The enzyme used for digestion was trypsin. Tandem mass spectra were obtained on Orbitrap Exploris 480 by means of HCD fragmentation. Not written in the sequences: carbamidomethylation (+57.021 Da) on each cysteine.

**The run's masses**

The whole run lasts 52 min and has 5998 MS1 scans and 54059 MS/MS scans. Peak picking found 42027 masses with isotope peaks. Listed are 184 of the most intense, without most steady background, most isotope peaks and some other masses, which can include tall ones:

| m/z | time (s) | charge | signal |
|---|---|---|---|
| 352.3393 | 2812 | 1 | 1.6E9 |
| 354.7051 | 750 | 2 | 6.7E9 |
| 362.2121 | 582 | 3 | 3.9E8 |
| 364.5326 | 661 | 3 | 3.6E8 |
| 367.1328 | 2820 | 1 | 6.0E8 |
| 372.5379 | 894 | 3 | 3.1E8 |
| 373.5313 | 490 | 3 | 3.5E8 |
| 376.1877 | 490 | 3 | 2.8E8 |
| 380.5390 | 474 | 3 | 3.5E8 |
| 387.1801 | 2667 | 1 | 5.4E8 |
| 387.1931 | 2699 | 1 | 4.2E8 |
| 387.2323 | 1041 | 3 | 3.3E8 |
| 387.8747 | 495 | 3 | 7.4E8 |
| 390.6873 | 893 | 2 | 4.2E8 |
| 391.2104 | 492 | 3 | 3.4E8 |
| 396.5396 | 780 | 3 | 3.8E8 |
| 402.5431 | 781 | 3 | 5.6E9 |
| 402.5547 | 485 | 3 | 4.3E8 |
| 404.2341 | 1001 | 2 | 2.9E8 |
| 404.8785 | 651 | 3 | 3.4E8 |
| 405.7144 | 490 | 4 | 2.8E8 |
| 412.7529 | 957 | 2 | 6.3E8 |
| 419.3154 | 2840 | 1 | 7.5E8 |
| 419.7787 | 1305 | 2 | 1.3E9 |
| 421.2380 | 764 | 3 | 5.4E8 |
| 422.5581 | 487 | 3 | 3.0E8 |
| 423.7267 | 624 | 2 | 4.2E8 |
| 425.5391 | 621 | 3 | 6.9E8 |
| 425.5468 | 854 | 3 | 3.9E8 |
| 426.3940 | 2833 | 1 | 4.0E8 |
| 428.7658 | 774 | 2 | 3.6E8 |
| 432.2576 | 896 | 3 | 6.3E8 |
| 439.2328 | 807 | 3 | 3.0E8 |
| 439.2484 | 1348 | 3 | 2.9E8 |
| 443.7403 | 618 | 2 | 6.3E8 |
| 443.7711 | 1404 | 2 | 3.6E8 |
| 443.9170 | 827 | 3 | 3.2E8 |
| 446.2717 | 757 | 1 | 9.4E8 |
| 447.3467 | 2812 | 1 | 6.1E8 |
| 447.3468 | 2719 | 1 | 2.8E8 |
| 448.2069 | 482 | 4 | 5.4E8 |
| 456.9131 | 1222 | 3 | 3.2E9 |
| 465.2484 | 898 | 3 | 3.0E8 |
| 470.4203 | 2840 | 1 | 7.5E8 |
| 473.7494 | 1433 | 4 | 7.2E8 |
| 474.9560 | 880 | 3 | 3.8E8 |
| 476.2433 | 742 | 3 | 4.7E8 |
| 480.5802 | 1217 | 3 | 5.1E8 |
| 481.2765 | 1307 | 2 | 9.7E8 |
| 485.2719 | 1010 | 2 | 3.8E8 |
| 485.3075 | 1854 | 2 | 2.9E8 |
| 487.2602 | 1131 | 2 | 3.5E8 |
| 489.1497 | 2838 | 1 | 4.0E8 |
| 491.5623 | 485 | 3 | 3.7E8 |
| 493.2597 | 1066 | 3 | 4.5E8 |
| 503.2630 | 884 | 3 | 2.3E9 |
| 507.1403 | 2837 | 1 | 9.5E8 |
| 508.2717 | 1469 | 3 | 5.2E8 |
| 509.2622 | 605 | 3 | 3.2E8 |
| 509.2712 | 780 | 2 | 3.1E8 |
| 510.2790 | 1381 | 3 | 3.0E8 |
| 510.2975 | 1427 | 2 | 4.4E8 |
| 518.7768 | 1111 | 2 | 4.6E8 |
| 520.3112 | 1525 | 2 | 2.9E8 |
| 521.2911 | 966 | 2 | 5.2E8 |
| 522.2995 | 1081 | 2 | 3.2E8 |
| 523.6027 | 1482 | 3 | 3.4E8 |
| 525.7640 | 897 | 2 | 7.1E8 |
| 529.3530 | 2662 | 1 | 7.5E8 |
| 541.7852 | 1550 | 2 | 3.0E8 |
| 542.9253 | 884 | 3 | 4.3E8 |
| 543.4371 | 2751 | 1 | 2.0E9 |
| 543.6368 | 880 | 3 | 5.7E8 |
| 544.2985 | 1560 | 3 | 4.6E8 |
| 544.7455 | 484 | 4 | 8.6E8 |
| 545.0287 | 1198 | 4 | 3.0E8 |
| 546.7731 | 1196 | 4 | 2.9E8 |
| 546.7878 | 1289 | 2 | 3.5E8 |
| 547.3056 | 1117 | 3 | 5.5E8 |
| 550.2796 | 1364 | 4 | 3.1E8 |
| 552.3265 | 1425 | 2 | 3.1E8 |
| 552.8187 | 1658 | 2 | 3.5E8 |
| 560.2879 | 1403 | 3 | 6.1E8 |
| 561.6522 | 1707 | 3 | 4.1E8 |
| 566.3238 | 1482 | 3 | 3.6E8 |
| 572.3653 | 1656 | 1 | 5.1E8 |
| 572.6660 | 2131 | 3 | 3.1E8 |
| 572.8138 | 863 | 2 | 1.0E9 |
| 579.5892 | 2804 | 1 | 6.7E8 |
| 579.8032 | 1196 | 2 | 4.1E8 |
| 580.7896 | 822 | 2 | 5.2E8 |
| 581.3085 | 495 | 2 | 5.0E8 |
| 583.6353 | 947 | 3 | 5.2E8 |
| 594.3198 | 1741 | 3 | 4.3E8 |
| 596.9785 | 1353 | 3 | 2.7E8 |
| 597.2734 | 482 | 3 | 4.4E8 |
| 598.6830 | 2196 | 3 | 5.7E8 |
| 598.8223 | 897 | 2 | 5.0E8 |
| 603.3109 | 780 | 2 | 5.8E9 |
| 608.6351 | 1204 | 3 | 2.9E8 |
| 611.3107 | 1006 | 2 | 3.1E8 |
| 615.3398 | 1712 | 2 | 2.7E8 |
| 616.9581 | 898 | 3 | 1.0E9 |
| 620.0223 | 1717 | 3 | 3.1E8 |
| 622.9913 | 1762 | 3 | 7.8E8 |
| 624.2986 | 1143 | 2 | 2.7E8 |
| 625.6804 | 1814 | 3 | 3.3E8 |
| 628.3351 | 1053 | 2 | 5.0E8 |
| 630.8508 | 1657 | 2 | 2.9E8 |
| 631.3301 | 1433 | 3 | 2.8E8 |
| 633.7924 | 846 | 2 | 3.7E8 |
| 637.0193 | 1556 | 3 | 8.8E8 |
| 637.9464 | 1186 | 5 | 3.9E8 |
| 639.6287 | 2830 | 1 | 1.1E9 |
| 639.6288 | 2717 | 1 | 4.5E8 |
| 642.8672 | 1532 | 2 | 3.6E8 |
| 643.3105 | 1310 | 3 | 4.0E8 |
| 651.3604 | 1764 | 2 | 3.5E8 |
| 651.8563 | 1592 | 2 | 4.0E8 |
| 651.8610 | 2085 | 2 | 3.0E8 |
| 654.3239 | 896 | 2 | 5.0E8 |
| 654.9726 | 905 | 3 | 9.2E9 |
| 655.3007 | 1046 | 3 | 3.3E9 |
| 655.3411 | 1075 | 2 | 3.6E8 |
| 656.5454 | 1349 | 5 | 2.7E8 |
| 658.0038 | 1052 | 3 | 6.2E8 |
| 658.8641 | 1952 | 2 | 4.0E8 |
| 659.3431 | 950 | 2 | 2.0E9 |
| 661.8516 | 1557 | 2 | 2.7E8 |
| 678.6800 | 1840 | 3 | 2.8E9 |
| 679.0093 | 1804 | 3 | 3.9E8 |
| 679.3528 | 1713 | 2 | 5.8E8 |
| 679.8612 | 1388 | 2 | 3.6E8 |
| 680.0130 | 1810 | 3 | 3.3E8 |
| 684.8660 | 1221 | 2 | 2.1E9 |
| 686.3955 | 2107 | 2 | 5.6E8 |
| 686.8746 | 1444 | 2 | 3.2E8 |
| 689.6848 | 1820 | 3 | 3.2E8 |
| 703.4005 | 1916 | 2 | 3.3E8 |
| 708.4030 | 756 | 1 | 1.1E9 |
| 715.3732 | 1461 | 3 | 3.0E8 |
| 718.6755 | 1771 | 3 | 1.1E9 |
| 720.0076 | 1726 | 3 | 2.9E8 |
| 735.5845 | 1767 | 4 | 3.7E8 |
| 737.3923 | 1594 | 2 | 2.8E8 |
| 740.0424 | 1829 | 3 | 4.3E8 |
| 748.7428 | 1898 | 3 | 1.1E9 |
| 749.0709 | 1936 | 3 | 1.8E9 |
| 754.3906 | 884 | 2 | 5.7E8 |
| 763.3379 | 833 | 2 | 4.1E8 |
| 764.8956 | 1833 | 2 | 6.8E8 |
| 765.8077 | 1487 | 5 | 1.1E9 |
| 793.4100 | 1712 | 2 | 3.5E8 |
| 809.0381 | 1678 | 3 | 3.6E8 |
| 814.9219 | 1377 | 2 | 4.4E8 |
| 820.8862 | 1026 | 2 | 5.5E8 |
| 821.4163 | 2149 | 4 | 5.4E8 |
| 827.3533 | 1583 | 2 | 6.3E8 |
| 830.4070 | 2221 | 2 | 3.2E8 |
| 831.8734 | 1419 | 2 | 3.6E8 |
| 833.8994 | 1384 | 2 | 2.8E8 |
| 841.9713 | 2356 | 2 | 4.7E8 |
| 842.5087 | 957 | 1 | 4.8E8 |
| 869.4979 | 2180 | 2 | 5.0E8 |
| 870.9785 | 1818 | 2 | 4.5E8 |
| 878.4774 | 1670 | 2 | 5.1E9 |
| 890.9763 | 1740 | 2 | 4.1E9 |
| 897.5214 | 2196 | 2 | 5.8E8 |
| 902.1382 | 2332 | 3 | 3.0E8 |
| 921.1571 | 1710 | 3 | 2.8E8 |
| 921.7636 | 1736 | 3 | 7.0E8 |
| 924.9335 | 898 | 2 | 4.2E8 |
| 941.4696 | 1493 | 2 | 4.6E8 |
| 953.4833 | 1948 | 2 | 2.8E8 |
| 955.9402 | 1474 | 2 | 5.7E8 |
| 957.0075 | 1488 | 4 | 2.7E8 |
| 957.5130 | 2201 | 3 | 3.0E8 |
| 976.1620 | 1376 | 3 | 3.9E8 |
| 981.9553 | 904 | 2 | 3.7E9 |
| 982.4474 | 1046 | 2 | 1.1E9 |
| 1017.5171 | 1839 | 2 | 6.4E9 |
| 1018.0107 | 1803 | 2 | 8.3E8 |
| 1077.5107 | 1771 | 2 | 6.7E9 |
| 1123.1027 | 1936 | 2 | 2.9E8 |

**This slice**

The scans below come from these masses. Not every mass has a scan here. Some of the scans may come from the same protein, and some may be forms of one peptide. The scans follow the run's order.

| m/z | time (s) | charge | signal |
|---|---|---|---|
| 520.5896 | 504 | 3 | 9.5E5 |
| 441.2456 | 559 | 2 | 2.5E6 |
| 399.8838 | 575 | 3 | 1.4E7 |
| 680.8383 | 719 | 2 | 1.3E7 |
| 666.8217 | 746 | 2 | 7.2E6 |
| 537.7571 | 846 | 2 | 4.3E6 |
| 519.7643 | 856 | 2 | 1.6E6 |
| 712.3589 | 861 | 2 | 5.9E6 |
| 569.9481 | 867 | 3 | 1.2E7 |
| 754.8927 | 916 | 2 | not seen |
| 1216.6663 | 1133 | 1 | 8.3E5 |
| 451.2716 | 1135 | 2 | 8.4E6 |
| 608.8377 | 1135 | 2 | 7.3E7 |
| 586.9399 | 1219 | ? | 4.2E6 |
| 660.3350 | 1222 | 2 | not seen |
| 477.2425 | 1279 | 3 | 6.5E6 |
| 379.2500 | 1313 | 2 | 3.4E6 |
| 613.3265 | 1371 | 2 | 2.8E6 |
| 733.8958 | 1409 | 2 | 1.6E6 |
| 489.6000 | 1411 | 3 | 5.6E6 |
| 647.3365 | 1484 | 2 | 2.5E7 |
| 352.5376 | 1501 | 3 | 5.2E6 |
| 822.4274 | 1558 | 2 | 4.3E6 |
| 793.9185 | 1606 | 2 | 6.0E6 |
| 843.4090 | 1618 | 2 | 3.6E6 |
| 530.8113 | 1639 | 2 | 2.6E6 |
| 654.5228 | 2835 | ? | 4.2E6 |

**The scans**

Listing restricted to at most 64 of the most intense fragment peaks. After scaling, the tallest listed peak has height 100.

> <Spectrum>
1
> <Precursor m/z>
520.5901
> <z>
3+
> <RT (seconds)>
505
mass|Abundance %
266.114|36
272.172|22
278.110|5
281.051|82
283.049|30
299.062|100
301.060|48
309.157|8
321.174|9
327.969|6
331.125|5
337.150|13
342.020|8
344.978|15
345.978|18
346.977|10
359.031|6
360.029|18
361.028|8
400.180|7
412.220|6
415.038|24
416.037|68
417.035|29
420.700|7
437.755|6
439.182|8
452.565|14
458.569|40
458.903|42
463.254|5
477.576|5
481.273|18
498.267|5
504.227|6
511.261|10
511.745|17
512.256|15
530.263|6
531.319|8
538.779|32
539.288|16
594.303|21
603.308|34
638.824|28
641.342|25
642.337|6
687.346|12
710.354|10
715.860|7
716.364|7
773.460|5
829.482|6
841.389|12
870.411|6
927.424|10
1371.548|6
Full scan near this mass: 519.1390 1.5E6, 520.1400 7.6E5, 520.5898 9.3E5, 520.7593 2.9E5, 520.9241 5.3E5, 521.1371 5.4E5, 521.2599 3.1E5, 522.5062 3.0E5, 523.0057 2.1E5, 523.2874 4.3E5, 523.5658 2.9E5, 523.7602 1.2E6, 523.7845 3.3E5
Peaks accounted for: {"531.319": "y(5)", "773.460": "y(7)", "437.755": "y(8)^2", "481.273": "y(9)^2", "538.779": "y(10)^2", "603.308": "y(11)^2", "638.824": "y(12)^2", "687.346": "y(13)^2", "458.569": "y(13)^3", "715.860": "y(14)^2", "477.576": "y(14)^3", "530.263": "y(10)-NH3^2", "594.303": "y(11)-H2O^2", "266.114": "b(3)-H2O", "337.150": "b(4)-H2O", "458.903": "y(13)^3 iso1", "716.364": "y(14)^2 iso1"}
First choice: EGPAEDSTNKEAIAK
Assignment confidence: firm
Other possibilities: none close

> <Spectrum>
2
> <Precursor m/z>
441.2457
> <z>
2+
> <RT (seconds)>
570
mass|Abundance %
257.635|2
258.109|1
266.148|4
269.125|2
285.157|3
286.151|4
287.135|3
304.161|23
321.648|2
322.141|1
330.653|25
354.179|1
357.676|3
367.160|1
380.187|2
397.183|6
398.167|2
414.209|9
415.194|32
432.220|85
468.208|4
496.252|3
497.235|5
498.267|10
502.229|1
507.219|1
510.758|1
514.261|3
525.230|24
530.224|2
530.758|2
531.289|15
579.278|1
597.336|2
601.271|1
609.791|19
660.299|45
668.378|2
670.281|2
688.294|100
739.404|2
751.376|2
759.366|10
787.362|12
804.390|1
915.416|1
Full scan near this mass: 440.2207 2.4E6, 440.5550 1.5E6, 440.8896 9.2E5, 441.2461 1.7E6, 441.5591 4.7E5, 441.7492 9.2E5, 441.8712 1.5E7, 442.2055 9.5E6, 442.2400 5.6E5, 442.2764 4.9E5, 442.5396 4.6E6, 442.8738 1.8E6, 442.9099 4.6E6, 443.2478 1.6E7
Peaks accounted for: none made
First choice: not identified

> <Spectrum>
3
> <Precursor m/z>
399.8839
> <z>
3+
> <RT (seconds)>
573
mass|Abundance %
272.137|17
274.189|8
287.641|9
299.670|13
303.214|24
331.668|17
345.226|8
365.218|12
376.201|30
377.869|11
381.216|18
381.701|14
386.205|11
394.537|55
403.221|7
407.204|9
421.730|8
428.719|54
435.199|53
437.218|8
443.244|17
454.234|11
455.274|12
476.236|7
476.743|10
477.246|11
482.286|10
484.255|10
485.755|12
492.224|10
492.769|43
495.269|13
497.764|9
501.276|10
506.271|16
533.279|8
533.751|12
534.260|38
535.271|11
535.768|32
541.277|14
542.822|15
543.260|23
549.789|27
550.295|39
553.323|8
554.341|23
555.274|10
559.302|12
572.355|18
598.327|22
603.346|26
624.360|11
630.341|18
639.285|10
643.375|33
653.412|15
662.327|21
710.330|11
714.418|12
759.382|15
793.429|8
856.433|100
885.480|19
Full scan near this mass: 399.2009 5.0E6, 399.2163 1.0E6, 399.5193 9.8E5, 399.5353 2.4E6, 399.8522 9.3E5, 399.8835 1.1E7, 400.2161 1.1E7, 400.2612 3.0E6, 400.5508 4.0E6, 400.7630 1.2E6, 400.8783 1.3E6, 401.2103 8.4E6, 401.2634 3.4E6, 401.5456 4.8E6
Peaks accounted for: {"365.218": "y(3)", "559.302": "y(5)", "630.341": "y(6)", "759.382": "y(7)", "856.433": "y(8)", "428.719": "y(8)^2", "492.769": "y(9)^2", "549.789": "y(10)^2", "484.255": "y(9)-NH3^2", "541.277": "y(10)-NH3^2", "550.295": "b(5)-H2O", "492.224": "internal PEAGH"}
First choice: VNKPEAGHFAK
Assignment confidence: firm
Other possibilities: none close

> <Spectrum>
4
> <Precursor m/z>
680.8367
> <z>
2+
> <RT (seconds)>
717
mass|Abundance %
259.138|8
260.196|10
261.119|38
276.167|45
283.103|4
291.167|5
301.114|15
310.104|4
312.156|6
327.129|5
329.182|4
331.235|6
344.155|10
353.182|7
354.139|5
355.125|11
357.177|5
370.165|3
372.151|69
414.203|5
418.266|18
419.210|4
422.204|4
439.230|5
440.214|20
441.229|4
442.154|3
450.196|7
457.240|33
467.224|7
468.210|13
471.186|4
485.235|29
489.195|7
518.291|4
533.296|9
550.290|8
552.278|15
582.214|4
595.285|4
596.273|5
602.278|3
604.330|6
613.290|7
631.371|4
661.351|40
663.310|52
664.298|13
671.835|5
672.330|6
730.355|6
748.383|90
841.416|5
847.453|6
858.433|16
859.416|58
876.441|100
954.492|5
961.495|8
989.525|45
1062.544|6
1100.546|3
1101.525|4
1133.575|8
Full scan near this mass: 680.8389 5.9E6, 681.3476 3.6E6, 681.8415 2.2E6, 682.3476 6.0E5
Peaks accounted for: {"260.196": "y(2)", "418.266": "y(4)", "533.296": "y(5)", "604.330": "y(6)", "661.351": "y(7)", "748.383": "y(8)", "876.441": "y(9)", "989.525": "y(10)", "372.151": "b(4)", "485.235": "b(5)", "613.290": "b(6)", "858.433": "y(9)-H2O", "859.416": "y(9)-NH3", "550.290": "y(11)-H2O^2", "354.139": "b(4)-H2O", "355.125": "b(4)-NH3", "467.224": "b(5)-H2O", "468.210": "b(5)-NH3", "595.285": "b(6)-H2O", "344.155": "a(4)", "457.240": "a(5)", "671.835": "parent-H2O^2", "672.330": "parent-NH3^2", "301.114": "internal GDQ", "329.182": "internal IQS", "357.177": "internal DQI"}
First choice: AGDQIQSGADASIK
Assignment confidence: fair
Other possibilities: none close

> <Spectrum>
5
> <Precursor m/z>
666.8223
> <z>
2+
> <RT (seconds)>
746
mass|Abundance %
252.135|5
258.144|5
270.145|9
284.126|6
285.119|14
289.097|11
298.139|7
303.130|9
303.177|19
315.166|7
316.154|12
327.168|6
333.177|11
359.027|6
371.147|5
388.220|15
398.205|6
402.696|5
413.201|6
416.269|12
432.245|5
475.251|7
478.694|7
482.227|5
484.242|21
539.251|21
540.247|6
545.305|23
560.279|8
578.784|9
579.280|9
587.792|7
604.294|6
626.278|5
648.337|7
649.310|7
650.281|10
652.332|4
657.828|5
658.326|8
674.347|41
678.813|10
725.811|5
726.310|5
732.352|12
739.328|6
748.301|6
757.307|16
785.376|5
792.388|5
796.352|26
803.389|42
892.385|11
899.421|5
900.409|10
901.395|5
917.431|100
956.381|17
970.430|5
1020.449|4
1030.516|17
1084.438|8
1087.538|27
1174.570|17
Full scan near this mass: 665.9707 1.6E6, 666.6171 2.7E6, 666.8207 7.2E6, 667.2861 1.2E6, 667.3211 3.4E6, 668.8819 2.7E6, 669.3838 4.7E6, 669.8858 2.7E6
Peaks accounted for: {"303.177": "y(2)", "545.305": "y(4)", "674.347": "y(5)", "803.389": "y(6)", "917.431": "y(7)", "1030.516": "y(8)", "1087.538": "y(9)", "1174.570": "y(10)", "587.792": "y(10)^2", "303.130": "b(4)", "785.376": "y(6)-H2O", "899.421": "y(7)-H2O", "900.409": "y(7)-NH3", "578.784": "y(10)-H2O^2", "579.280": "y(10)-NH3^2", "285.119": "b(4)-H2O", "398.205": "b(5)-H2O", "258.144": "internal SGL"}
First choice: ASSGLNEEEIQR
Assignment confidence: firm
Other possibilities: none close

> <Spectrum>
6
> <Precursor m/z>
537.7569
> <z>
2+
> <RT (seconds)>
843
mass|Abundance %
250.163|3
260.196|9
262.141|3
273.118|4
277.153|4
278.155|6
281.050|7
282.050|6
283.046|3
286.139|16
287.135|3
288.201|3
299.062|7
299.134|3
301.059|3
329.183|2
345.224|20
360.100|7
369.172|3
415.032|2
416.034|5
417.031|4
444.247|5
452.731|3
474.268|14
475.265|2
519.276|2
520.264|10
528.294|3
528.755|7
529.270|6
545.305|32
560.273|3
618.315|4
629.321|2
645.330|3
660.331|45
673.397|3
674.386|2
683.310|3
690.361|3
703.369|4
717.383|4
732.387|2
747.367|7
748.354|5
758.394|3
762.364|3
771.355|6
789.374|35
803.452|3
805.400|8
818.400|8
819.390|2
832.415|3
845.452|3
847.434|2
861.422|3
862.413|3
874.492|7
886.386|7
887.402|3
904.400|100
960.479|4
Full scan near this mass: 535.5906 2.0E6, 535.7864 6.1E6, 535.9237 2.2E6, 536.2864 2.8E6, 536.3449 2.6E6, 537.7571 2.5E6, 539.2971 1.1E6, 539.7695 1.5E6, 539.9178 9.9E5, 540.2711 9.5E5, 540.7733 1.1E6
Peaks accounted for: {"288.201": "y(2)", "345.224": "y(3)", "474.268": "y(4)", "545.305": "y(5)", "660.331": "y(6)", "789.374": "y(7)", "904.400": "y(8)", "286.139": "b(3)", "886.386": "y(8)-H2O", "528.755": "parent-H2O^2"}
First choice: GLN(+0.98)EDAEGLR
Assignment confidence: firm
Other possibilities: none close

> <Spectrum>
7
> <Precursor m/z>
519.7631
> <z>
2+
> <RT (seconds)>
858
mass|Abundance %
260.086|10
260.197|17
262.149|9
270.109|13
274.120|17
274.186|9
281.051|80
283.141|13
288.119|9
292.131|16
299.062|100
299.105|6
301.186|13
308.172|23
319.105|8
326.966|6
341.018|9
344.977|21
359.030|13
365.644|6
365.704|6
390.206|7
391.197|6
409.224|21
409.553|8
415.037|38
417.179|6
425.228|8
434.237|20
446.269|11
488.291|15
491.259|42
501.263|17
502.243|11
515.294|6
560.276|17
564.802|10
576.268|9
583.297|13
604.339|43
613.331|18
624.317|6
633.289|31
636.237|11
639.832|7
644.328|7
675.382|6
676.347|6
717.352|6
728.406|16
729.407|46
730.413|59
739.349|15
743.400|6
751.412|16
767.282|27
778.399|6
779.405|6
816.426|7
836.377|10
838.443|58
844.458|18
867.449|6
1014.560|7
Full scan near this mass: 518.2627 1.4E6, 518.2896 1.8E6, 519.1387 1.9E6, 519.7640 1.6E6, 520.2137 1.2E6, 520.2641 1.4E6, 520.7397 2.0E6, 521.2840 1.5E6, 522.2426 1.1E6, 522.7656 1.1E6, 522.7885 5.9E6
Peaks accounted for: {"390.206": "y(3)", "491.259": "y(4)", "604.339": "y(5)", "751.412": "y(6)", "838.443": "y(7)", "288.119": "b(3)", "270.109": "b(3)-H2O", "417.179": "b(4)-H2O"}
First choice: AESFITTNR
Assignment confidence: firm
Other possibilities: none close

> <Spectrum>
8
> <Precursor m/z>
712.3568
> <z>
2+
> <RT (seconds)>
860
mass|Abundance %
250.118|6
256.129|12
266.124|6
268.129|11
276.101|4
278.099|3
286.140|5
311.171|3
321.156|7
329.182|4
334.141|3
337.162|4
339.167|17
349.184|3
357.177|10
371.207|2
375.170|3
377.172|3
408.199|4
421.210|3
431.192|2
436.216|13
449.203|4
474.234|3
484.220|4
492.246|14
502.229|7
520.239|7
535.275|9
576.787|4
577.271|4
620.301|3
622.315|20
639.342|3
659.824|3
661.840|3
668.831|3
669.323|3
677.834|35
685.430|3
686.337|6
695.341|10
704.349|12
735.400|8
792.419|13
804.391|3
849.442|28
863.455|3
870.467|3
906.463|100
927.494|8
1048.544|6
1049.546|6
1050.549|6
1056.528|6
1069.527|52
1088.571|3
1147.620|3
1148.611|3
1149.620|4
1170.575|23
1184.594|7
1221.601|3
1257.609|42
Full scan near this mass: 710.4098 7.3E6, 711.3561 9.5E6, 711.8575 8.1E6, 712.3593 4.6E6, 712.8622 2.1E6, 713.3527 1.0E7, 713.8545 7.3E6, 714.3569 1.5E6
Peaks accounted for: {"266.124": "b(3)", "337.162": "b(4)", "408.199": "b(5)", "1147.620": "b(13)", "686.337": "y(7)-NH3", "535.275": "y(11)-H2O^2"}
First choice: GAHAAIEAAGGKIEE
Assignment confidence: good
Other possibilities: none close

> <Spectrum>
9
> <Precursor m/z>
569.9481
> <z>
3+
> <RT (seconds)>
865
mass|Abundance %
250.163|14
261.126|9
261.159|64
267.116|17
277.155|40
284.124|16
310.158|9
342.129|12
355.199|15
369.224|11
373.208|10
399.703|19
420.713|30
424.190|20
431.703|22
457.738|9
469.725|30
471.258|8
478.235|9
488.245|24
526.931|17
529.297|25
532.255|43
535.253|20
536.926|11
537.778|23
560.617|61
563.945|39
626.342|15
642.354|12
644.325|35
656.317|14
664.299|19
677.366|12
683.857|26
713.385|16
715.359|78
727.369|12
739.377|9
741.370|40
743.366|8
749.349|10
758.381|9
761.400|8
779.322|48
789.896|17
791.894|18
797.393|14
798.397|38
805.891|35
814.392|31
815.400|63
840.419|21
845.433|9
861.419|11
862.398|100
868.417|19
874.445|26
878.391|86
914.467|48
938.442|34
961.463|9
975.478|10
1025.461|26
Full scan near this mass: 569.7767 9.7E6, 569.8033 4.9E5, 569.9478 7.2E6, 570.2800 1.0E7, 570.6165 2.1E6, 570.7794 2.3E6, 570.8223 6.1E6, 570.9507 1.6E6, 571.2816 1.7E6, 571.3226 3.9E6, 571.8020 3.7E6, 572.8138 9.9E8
Peaks accounted for: none made
First choice: no peptide assigned

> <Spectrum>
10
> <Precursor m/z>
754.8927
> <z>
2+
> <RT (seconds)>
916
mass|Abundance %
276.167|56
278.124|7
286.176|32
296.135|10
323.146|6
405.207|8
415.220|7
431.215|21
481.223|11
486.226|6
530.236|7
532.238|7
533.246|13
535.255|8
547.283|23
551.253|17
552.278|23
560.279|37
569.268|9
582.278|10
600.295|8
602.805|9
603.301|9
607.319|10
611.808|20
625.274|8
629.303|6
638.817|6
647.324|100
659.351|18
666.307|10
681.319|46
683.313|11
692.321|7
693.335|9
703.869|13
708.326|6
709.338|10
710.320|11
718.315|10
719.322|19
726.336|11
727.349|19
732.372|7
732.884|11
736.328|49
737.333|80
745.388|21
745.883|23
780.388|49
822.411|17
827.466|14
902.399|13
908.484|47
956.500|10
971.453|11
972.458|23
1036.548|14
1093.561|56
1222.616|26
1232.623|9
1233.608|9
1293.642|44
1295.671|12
Peaks accounted for: {"276.167": "y(2)", "405.207": "y(3)", "552.278": "y(4)", "681.319": "y(5)", "780.388": "y(6)", "908.484": "y(7)", "1036.548": "y(8)", "1093.561": "y(9)", "547.283": "y(9)^2", "1222.616": "y(10)", "611.808": "y(10)^2", "1293.642": "y(11)", "647.324": "y(11)^2", "703.869": "y(12)^2", "286.176": "b(3)", "415.220": "b(4)", "600.295": "b(6)", "827.466": "b(8)", "956.500": "b(9)", "1232.623": "b(11)", "535.255": "y(4)-NH3", "602.805": "y(10)-H2O^2", "603.301": "y(10)-NH3^2", "638.817": "y(11)-NH3^2", "582.278": "b(6)-H2O", "745.388": "parent-H2O^2", "745.883": "parent-NH3^2"}
First choice: TLAEGQKVEFETR selected as M+1
Assignment confidence: good
Other possibilities: none close
Protein: Cold-shock protein (cspA, Q9ZFK9)

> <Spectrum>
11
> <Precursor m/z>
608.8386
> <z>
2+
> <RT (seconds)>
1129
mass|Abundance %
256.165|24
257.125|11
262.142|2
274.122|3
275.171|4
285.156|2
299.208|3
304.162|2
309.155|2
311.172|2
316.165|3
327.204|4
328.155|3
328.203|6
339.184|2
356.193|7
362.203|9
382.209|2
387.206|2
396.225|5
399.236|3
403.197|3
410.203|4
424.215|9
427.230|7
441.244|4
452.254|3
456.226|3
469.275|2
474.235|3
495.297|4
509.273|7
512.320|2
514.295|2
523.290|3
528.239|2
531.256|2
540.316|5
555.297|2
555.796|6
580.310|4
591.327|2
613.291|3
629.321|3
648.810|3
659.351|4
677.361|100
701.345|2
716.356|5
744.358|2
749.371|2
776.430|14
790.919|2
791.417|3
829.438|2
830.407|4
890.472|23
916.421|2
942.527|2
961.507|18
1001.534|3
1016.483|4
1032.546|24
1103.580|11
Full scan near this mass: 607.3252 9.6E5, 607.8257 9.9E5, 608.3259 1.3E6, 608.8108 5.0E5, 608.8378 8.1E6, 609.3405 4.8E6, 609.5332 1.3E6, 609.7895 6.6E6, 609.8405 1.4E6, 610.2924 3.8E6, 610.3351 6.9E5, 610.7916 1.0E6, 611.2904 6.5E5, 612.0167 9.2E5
Peaks accounted for: {"275.171": "y(3)", "362.203": "y(4)", "509.273": "y(5)", "580.310": "y(6)", "677.361": "y(7)", "339.184": "y(7)^2", "776.430": "y(8)", "890.472": "y(9)", "961.507": "y(10)", "1032.546": "y(11)", "1103.580": "y(12)", "256.165": "b(3)", "327.204": "b(4)", "441.244": "b(5)", "540.316": "b(6)", "659.351": "y(7)-H2O", "424.215": "b(5)-NH3", "523.290": "b(6)-NH3", "299.208": "a(4)", "512.320": "a(6)", "257.125": "internal AAN", "285.156": "internal ANV", "311.172": "internal NVP", "316.165": "internal PAF", "356.193": "internal AANV", "382.209": "internal ANVP", "403.197": "internal PAFS", "474.235": "internal PAFSA", "531.256": "internal PAFSAG"}
First choice: IAAANVPAFSAGK
Assignment confidence: firm
Other possibilities: none close

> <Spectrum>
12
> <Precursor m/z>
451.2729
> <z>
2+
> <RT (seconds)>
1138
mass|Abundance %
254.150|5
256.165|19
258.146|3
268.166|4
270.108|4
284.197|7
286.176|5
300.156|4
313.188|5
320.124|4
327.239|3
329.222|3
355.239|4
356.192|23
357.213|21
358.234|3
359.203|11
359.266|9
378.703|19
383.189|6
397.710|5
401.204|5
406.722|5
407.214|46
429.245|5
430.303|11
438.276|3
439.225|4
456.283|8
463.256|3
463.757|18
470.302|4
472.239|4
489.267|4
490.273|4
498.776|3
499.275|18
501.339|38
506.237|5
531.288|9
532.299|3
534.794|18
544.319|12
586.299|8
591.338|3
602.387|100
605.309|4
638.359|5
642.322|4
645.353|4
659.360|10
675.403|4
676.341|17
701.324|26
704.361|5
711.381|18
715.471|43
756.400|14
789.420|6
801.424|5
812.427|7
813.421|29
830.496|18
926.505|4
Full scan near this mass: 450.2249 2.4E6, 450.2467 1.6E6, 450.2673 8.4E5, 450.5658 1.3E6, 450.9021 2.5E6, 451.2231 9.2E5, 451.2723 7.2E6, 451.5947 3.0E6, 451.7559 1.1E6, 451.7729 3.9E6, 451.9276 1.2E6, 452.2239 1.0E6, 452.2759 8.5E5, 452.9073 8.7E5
Peaks accounted for: {"359.266": "y(3)", "430.303": "y(4)", "501.339": "y(5)", "602.387": "y(6)", "715.471": "y(7)", "300.156": "b(3)", "401.204": "b(4)", "472.239": "b(5)", "383.189": "b(4)-H2O", "256.165": "internal AAL", "268.166": "internal ITA-H2O", "284.197": "internal ALV", "286.176": "internal ITA", "357.213": "internal ITAA"}
First choice: (+42.01)-SGITAALVK
Assignment confidence: firm
Other possibilities: none close

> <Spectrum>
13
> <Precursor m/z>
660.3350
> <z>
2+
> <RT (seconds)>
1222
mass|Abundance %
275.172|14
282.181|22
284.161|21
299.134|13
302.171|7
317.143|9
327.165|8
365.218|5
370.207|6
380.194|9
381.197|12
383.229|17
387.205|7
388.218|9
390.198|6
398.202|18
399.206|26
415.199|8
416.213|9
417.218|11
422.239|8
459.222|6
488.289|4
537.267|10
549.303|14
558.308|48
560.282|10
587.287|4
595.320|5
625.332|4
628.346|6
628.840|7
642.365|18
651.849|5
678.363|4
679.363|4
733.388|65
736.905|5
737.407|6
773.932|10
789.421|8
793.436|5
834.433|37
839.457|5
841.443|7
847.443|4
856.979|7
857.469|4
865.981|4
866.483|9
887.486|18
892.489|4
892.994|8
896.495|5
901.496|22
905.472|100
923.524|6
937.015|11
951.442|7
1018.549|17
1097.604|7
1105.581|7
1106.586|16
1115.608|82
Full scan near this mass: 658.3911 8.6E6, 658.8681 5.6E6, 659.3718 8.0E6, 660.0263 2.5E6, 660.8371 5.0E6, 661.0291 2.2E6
Peaks accounted for: {"275.172": "y(3)", "390.198": "y(4)", "537.267": "y(5)", "733.388": "y(7)", "834.433": "y(8)", "905.472": "y(9)", "1018.549": "y(10)", "1115.608": "y(11)", "558.308": "y(11)^2", "415.199": "b(4)", "587.287": "b(6)", "1097.604": "y(11)-H2O", "549.303": "y(11)-H2O^2", "422.239": "b(5)-CH4SO", "387.205": "a(4)", "282.181": "internal PIA", "383.229": "internal PIAT", "459.222": "internal PVFD"}
First choice: GM(+15.99)PIATPVFDGAK
Assignment confidence: firm
Other possibilities: none close

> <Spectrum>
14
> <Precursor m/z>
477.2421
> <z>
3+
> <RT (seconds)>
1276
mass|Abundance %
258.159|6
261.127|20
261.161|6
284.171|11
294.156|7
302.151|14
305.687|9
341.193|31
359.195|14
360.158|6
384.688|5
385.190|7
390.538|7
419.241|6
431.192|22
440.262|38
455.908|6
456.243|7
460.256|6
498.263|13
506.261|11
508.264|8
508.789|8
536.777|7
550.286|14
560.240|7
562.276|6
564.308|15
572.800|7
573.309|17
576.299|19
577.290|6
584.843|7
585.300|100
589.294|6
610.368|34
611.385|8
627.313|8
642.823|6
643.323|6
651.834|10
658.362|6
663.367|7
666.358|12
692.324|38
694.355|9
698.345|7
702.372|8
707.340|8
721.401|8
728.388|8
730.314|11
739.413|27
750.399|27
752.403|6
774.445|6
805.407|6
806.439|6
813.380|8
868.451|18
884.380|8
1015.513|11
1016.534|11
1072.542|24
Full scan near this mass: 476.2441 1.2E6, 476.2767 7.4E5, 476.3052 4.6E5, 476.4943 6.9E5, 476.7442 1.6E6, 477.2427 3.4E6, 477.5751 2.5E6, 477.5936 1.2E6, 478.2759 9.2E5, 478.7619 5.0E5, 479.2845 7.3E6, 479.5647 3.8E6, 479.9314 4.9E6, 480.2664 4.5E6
Peaks accounted for: {"284.171": "y(2)", "341.193": "y(3)", "440.262": "y(4)", "610.368": "y(6)", "305.687": "y(6)^2", "739.413": "y(7)", "868.451": "y(8)", "1015.513": "y(9)", "508.264": "y(9)^2", "1072.542": "y(10)", "536.777": "y(10)^2", "585.300": "y(11)^2", "390.538": "y(11)^3", "261.127": "b(2)", "562.276": "b(5)", "721.401": "y(7)-H2O", "576.299": "y(11)-H2O^2", "627.313": "b(6)-CH4SO", "813.380": "b(8)-CH4SO", "455.908": "parent-CH4SO^3", "294.156": "internal VGH", "302.151": "internal PGF", "431.192": "internal PGFE", "456.243": "parent-CH4SO^3 iso1"}
First choice: M(+15.99)IPGFEEGIVGHK
Assignment confidence: firm
Other possibilities: none close

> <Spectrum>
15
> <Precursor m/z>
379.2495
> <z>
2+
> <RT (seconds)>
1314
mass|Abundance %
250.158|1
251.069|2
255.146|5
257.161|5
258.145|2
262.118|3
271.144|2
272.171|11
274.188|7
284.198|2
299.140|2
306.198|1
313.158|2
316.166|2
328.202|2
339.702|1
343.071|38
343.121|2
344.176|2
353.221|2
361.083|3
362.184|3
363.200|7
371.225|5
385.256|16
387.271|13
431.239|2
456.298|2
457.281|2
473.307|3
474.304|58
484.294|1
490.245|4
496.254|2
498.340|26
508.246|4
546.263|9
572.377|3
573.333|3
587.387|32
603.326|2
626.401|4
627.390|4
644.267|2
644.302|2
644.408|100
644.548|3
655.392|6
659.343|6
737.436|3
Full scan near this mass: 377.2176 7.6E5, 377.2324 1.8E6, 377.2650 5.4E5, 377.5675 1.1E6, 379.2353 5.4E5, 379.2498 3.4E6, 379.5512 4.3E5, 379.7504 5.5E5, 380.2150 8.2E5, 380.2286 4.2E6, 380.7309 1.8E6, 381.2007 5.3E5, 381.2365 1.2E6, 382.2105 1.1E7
Peaks accounted for: {"274.188": "y(2)", "387.271": "y(3)", "474.304": "y(4)", "587.387": "y(5)", "644.408": "y(6)", "284.198": "b(3)", "371.225": "b(4)", "257.161": "y(2)-NH3", "457.281": "y(4)-NH3", "626.401": "y(6)-H2O", "353.221": "b(4)-H2O", "258.145": "internal GLS"}
First choice: LGLSLVR
Assignment confidence: good
Other possibilities: none close

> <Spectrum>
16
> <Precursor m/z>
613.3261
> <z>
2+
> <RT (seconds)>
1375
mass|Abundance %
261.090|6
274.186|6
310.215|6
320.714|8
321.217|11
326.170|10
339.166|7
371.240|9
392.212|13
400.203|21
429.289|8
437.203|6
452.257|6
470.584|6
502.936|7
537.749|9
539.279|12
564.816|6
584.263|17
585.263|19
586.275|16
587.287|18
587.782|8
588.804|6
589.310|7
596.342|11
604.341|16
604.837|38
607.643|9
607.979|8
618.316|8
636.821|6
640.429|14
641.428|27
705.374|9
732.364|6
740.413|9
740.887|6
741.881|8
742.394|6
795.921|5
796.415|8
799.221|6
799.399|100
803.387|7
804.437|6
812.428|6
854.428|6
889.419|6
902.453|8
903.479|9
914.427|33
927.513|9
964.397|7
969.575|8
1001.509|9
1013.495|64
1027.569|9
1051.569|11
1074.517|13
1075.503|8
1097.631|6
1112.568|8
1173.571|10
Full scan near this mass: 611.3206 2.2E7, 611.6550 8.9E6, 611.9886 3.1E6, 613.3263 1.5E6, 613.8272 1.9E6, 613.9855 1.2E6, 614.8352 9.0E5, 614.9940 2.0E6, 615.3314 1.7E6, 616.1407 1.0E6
Peaks accounted for: {"392.212": "y(4)", "539.279": "y(5)", "799.399": "y(7)", "400.203": "y(7)^2", "914.427": "y(8)", "1013.495": "y(9)", "1112.568": "y(10)"}
First choice: LVVDPYFSGTK
Assignment confidence: firm
Other possibilities: none close
Protein: Glycerol kinase (glpK, Q1CXI5)

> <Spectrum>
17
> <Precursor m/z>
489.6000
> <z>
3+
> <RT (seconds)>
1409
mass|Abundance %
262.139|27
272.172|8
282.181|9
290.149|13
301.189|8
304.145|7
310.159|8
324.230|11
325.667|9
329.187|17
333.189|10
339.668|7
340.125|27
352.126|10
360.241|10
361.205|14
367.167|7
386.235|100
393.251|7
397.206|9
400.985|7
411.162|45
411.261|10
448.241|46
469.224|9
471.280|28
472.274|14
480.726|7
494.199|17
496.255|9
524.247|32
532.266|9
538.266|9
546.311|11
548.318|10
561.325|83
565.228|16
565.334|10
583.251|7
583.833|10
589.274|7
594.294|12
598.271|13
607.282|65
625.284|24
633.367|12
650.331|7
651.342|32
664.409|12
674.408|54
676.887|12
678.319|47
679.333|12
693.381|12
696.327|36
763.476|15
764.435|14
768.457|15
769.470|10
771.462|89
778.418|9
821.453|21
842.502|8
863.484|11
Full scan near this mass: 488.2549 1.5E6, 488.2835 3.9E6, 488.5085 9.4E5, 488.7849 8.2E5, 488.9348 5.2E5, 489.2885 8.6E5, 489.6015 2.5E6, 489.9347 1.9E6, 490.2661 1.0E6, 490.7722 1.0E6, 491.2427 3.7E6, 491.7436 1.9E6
Peaks accounted for: {"262.139": "y(2)", "361.205": "y(3)", "448.241": "y(4)", "561.325": "y(5)", "674.408": "y(6)", "771.462": "y(7)", "386.235": "y(7)^2", "842.502": "y(8)", "472.274": "y(9)^2", "340.125": "b(3)", "411.162": "b(4)", "524.247": "b(5)", "696.327": "b(7)", "607.282": "b(6)-H2O", "304.145": "b(6)-H2O^2", "678.319": "b(7)-H2O", "339.668": "b(7)-H2O^2", "496.255": "a(5)", "282.181": "internal APL", "324.230": "internal PLL", "411.261": "internal PLLS"}
First choice: SHDALTAPLLSVDK
Assignment confidence: firm
Other possibilities: none close

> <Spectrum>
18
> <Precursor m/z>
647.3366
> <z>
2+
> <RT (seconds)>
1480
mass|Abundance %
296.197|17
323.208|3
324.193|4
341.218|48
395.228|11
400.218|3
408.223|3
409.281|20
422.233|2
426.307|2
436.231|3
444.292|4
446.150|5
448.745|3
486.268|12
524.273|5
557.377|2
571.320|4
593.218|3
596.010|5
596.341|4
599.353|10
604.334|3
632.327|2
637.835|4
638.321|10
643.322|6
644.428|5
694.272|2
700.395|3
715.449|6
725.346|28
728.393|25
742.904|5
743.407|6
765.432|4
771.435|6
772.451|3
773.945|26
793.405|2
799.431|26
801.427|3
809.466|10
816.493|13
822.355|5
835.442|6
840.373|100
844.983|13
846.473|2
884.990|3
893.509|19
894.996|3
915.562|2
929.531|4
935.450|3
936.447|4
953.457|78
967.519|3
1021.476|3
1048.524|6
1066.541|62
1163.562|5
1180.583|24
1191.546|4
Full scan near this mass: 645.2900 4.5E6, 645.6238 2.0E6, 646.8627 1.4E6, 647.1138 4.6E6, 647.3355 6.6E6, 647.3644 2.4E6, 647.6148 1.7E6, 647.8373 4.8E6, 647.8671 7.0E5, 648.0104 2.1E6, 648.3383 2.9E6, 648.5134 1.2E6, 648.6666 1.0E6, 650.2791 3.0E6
Peaks accounted for: {"395.228": "y(3)", "524.273": "y(4)", "725.346": "y(6)", "840.373": "y(7)", "953.457": "y(8)", "1066.541": "y(9)", "1180.583": "y(10)", "341.218": "b(3)", "822.355": "y(7)-H2O", "935.450": "y(8)-H2O", "1048.524": "y(9)-H2O", "1163.562": "y(10)-NH3", "323.208": "b(3)-H2O", "324.193": "b(3)-NH3", "446.150": "internal DSNE", "936.447": "y(8)-H2O iso1"}
First choice: INLLDSNEFTK
Assignment confidence: firm
Other possibilities: none close
Likely also present: RTLDLEAPAAPGRPSHVTASIGLVR, 4+, precursor 646.86. Ions: y(4) 444.292, b(4) 486.268, y(5) 557.377, b(5) 599.353, y(7) 715.449, b(6) 728.393, b(7) 799.431, y(8) 816.493, y(9) 915.562, b(9) 967.519

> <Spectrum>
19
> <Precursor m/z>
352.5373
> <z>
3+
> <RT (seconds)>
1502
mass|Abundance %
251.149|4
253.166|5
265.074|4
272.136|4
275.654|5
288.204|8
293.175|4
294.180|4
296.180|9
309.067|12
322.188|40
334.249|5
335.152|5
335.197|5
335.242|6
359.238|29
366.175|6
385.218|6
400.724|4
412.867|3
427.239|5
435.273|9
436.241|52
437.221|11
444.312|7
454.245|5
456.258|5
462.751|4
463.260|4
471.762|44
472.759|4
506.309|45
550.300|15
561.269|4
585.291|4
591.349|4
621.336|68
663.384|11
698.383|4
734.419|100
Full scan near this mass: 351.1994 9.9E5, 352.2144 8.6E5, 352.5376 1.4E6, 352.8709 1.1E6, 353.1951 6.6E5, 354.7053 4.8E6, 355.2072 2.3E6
Peaks accounted for: {"359.238": "y(3)", "506.309": "y(4)", "621.336": "y(5)", "734.419": "y(6)", "436.241": "y(7)^2", "471.762": "y(8)^2", "322.188": "b(3)", "435.273": "b(4)", "550.300": "b(5)", "275.654": "b(5)^2", "427.239": "y(7)-H2O^2", "462.751": "y(8)-H2O^2", "251.149": "internal HI", "366.175": "internal HID"}
First choice: LAHIDFLRA
Assignment confidence: firm
Other possibilities: none close

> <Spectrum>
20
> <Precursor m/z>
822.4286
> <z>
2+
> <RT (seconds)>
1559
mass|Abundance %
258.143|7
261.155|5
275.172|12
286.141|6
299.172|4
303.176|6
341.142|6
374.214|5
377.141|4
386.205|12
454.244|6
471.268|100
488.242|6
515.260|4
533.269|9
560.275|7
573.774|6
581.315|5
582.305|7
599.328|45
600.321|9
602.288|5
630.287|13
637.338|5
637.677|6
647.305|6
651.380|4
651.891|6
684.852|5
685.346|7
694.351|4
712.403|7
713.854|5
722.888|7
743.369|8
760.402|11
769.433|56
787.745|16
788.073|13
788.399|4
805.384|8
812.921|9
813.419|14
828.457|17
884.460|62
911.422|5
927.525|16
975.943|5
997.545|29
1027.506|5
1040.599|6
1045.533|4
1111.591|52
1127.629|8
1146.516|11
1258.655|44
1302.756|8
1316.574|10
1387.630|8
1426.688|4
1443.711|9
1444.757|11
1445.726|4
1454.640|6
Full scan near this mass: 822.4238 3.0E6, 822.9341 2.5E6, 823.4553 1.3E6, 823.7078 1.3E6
Peaks accounted for: none made
First choice: unknown

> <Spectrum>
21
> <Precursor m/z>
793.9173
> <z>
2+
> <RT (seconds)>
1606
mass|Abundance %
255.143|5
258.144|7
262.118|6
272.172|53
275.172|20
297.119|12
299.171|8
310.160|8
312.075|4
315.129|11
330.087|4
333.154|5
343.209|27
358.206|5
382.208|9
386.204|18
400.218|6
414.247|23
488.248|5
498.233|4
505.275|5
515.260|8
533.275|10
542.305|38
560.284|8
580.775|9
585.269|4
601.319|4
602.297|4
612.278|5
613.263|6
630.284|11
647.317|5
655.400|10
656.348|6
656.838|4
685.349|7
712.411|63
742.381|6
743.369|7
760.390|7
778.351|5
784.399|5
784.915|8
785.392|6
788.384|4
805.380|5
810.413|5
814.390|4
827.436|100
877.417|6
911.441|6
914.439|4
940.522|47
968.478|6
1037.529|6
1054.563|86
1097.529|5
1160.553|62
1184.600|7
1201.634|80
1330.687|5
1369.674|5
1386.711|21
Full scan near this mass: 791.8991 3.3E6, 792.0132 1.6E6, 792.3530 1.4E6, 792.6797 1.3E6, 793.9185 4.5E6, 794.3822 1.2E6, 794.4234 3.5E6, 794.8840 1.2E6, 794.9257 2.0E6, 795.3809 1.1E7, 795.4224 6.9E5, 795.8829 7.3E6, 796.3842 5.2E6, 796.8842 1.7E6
Peaks accounted for: {"272.172": "y(2)", "343.209": "y(3)", "414.247": "y(4)", "542.305": "y(5)", "712.411": "y(7)", "827.436": "y(8)", "940.522": "y(9)", "1054.563": "y(10)", "1201.634": "y(11)", "601.319": "y(11)^2", "1386.711": "y(13)", "258.144": "b(3)", "386.204": "b(4)", "533.275": "b(5)", "647.317": "b(6)", "255.143": "y(2)-NH3", "810.413": "y(8)-NH3", "1037.529": "y(10)-NH3", "1184.600": "y(11)-NH3", "656.348": "y(12)-H2O^2", "656.838": "y(12)-NH3^2", "1369.674": "y(13)-NH3", "685.349": "y(13)-NH3^2", "515.260": "b(5)-H2O", "630.284": "b(6)-NH3", "742.381": "b(7)-H2O", "743.369": "b(7)-NH3", "914.439": "b(9)-H2O", "358.206": "a(4)", "505.275": "a(5)", "784.915": "parent-H2O^2", "262.118": "internal FN", "299.171": "internal LGQ", "333.154": "internal GQF"}
First choice: SLGQFNLDGIQAAPR
Assignment confidence: firm
Other possibilities: none close

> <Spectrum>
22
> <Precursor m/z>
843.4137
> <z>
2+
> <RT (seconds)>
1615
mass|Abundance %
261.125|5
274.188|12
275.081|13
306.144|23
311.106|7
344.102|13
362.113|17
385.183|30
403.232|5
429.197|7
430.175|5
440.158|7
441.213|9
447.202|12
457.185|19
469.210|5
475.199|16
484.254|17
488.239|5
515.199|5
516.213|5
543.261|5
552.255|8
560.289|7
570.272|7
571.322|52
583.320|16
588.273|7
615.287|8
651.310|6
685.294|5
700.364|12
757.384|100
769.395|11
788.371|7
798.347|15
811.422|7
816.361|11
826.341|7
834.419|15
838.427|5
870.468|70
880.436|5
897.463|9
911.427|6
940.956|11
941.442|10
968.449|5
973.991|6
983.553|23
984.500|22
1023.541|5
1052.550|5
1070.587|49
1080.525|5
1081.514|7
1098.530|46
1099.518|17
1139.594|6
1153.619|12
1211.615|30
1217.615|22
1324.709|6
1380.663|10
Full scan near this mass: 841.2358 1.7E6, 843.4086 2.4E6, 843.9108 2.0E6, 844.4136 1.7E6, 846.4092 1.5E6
Peaks accounted for: {"274.188": "y(2)", "403.232": "y(3)", "571.322": "y(5)", "700.364": "y(6)", "757.384": "y(7)", "870.468": "y(8)", "983.553": "y(9)", "1070.587": "y(10)", "1217.615": "y(11)", "306.144": "b(3)", "469.210": "b(4)", "816.361": "b(7)", "1153.619": "y(11)-CH4SO", "798.347": "b(7)-H2O", "911.427": "b(8)-H2O", "968.449": "b(9)-H2O", "441.213": "a(4)", "788.371": "a(7)", "811.422": "parent-CH4SO^2", "834.419": "parent-H2O^2", "311.106": "internal YM(+15.99)", "515.199": "internal GFYM(+15.99)"}
First choice: TGFYM(+15.99)SLIGEPAEVR
Assignment confidence: firm
Other possibilities: none close

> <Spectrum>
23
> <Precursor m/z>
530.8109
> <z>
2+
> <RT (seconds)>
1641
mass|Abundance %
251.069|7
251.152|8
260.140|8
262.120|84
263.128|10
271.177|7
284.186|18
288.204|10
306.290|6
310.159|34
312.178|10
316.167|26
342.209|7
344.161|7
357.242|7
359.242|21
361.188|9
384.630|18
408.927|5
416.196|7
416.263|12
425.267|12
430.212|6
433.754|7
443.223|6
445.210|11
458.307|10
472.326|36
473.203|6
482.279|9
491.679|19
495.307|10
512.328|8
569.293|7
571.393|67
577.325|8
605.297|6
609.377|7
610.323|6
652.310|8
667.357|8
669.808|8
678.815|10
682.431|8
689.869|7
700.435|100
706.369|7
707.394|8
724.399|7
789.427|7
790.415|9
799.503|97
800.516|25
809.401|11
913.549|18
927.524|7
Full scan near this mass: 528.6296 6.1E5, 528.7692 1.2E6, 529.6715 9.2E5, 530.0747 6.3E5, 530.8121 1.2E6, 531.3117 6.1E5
Peaks accounted for: {"288.204": "y(2)", "359.242": "y(3)", "472.326": "y(4)", "571.393": "y(5)", "700.435": "y(6)", "799.503": "y(7)", "913.549": "y(8)", "262.120": "b(2)", "361.188": "b(3)", "271.177": "y(2)-NH3", "682.431": "y(6)-H2O", "344.161": "b(3)-NH3", "473.203": "b(4)-NH3"}
First choice: FNVEVIAIR
Assignment confidence: firm
Other possibilities: none close

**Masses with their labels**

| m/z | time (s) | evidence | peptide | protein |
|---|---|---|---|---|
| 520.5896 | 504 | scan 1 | EGPAEDSTNKEAIAK | - |
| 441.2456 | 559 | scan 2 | unknown | - |
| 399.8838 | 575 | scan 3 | VNKPEAGHFAK | - |
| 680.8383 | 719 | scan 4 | AGDQIQSGADASIK (uncertain) | - |
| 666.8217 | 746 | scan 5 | ASSGLNEEEIQR | - |
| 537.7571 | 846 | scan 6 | GLN(+0.98)EDAEGLR | - |
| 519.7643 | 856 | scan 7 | AESFITTNR | - |
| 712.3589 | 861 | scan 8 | GAHAAIEAAGGKIEE | - |
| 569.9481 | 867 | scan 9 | unknown | - |
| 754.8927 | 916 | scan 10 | TLAEGQKVEFETR selected as M+1 | cspA |
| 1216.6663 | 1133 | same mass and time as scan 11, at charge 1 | IAAANVPAFSAGK | - |
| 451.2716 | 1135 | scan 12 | (+42.01)-SGITAALVK | - |
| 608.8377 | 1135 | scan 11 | IAAANVPAFSAGK | - |
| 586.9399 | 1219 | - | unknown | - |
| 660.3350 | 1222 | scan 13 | GM(+15.99)PIATPVFDGAK | - |
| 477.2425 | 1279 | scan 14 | M(+15.99)IPGFEEGIVGHK | - |
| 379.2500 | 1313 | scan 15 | LGLSLVR | - |
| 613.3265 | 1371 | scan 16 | LVVDPYFSGTK | glpK |
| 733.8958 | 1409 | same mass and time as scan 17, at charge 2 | SHDALTAPLLSVDK | - |
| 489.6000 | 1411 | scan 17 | SHDALTAPLLSVDK | - |
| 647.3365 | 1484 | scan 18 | INLLDSNEFTK | - |
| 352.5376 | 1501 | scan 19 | LAHIDFLRA | - |
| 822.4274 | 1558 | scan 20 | unknown | - |
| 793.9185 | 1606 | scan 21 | SLGQFNLDGIQAAPR | - |
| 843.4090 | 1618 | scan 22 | TGFYM(+15.99)SLIGEPAEVR | - |
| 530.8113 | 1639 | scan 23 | FNVEVIAIR | - |
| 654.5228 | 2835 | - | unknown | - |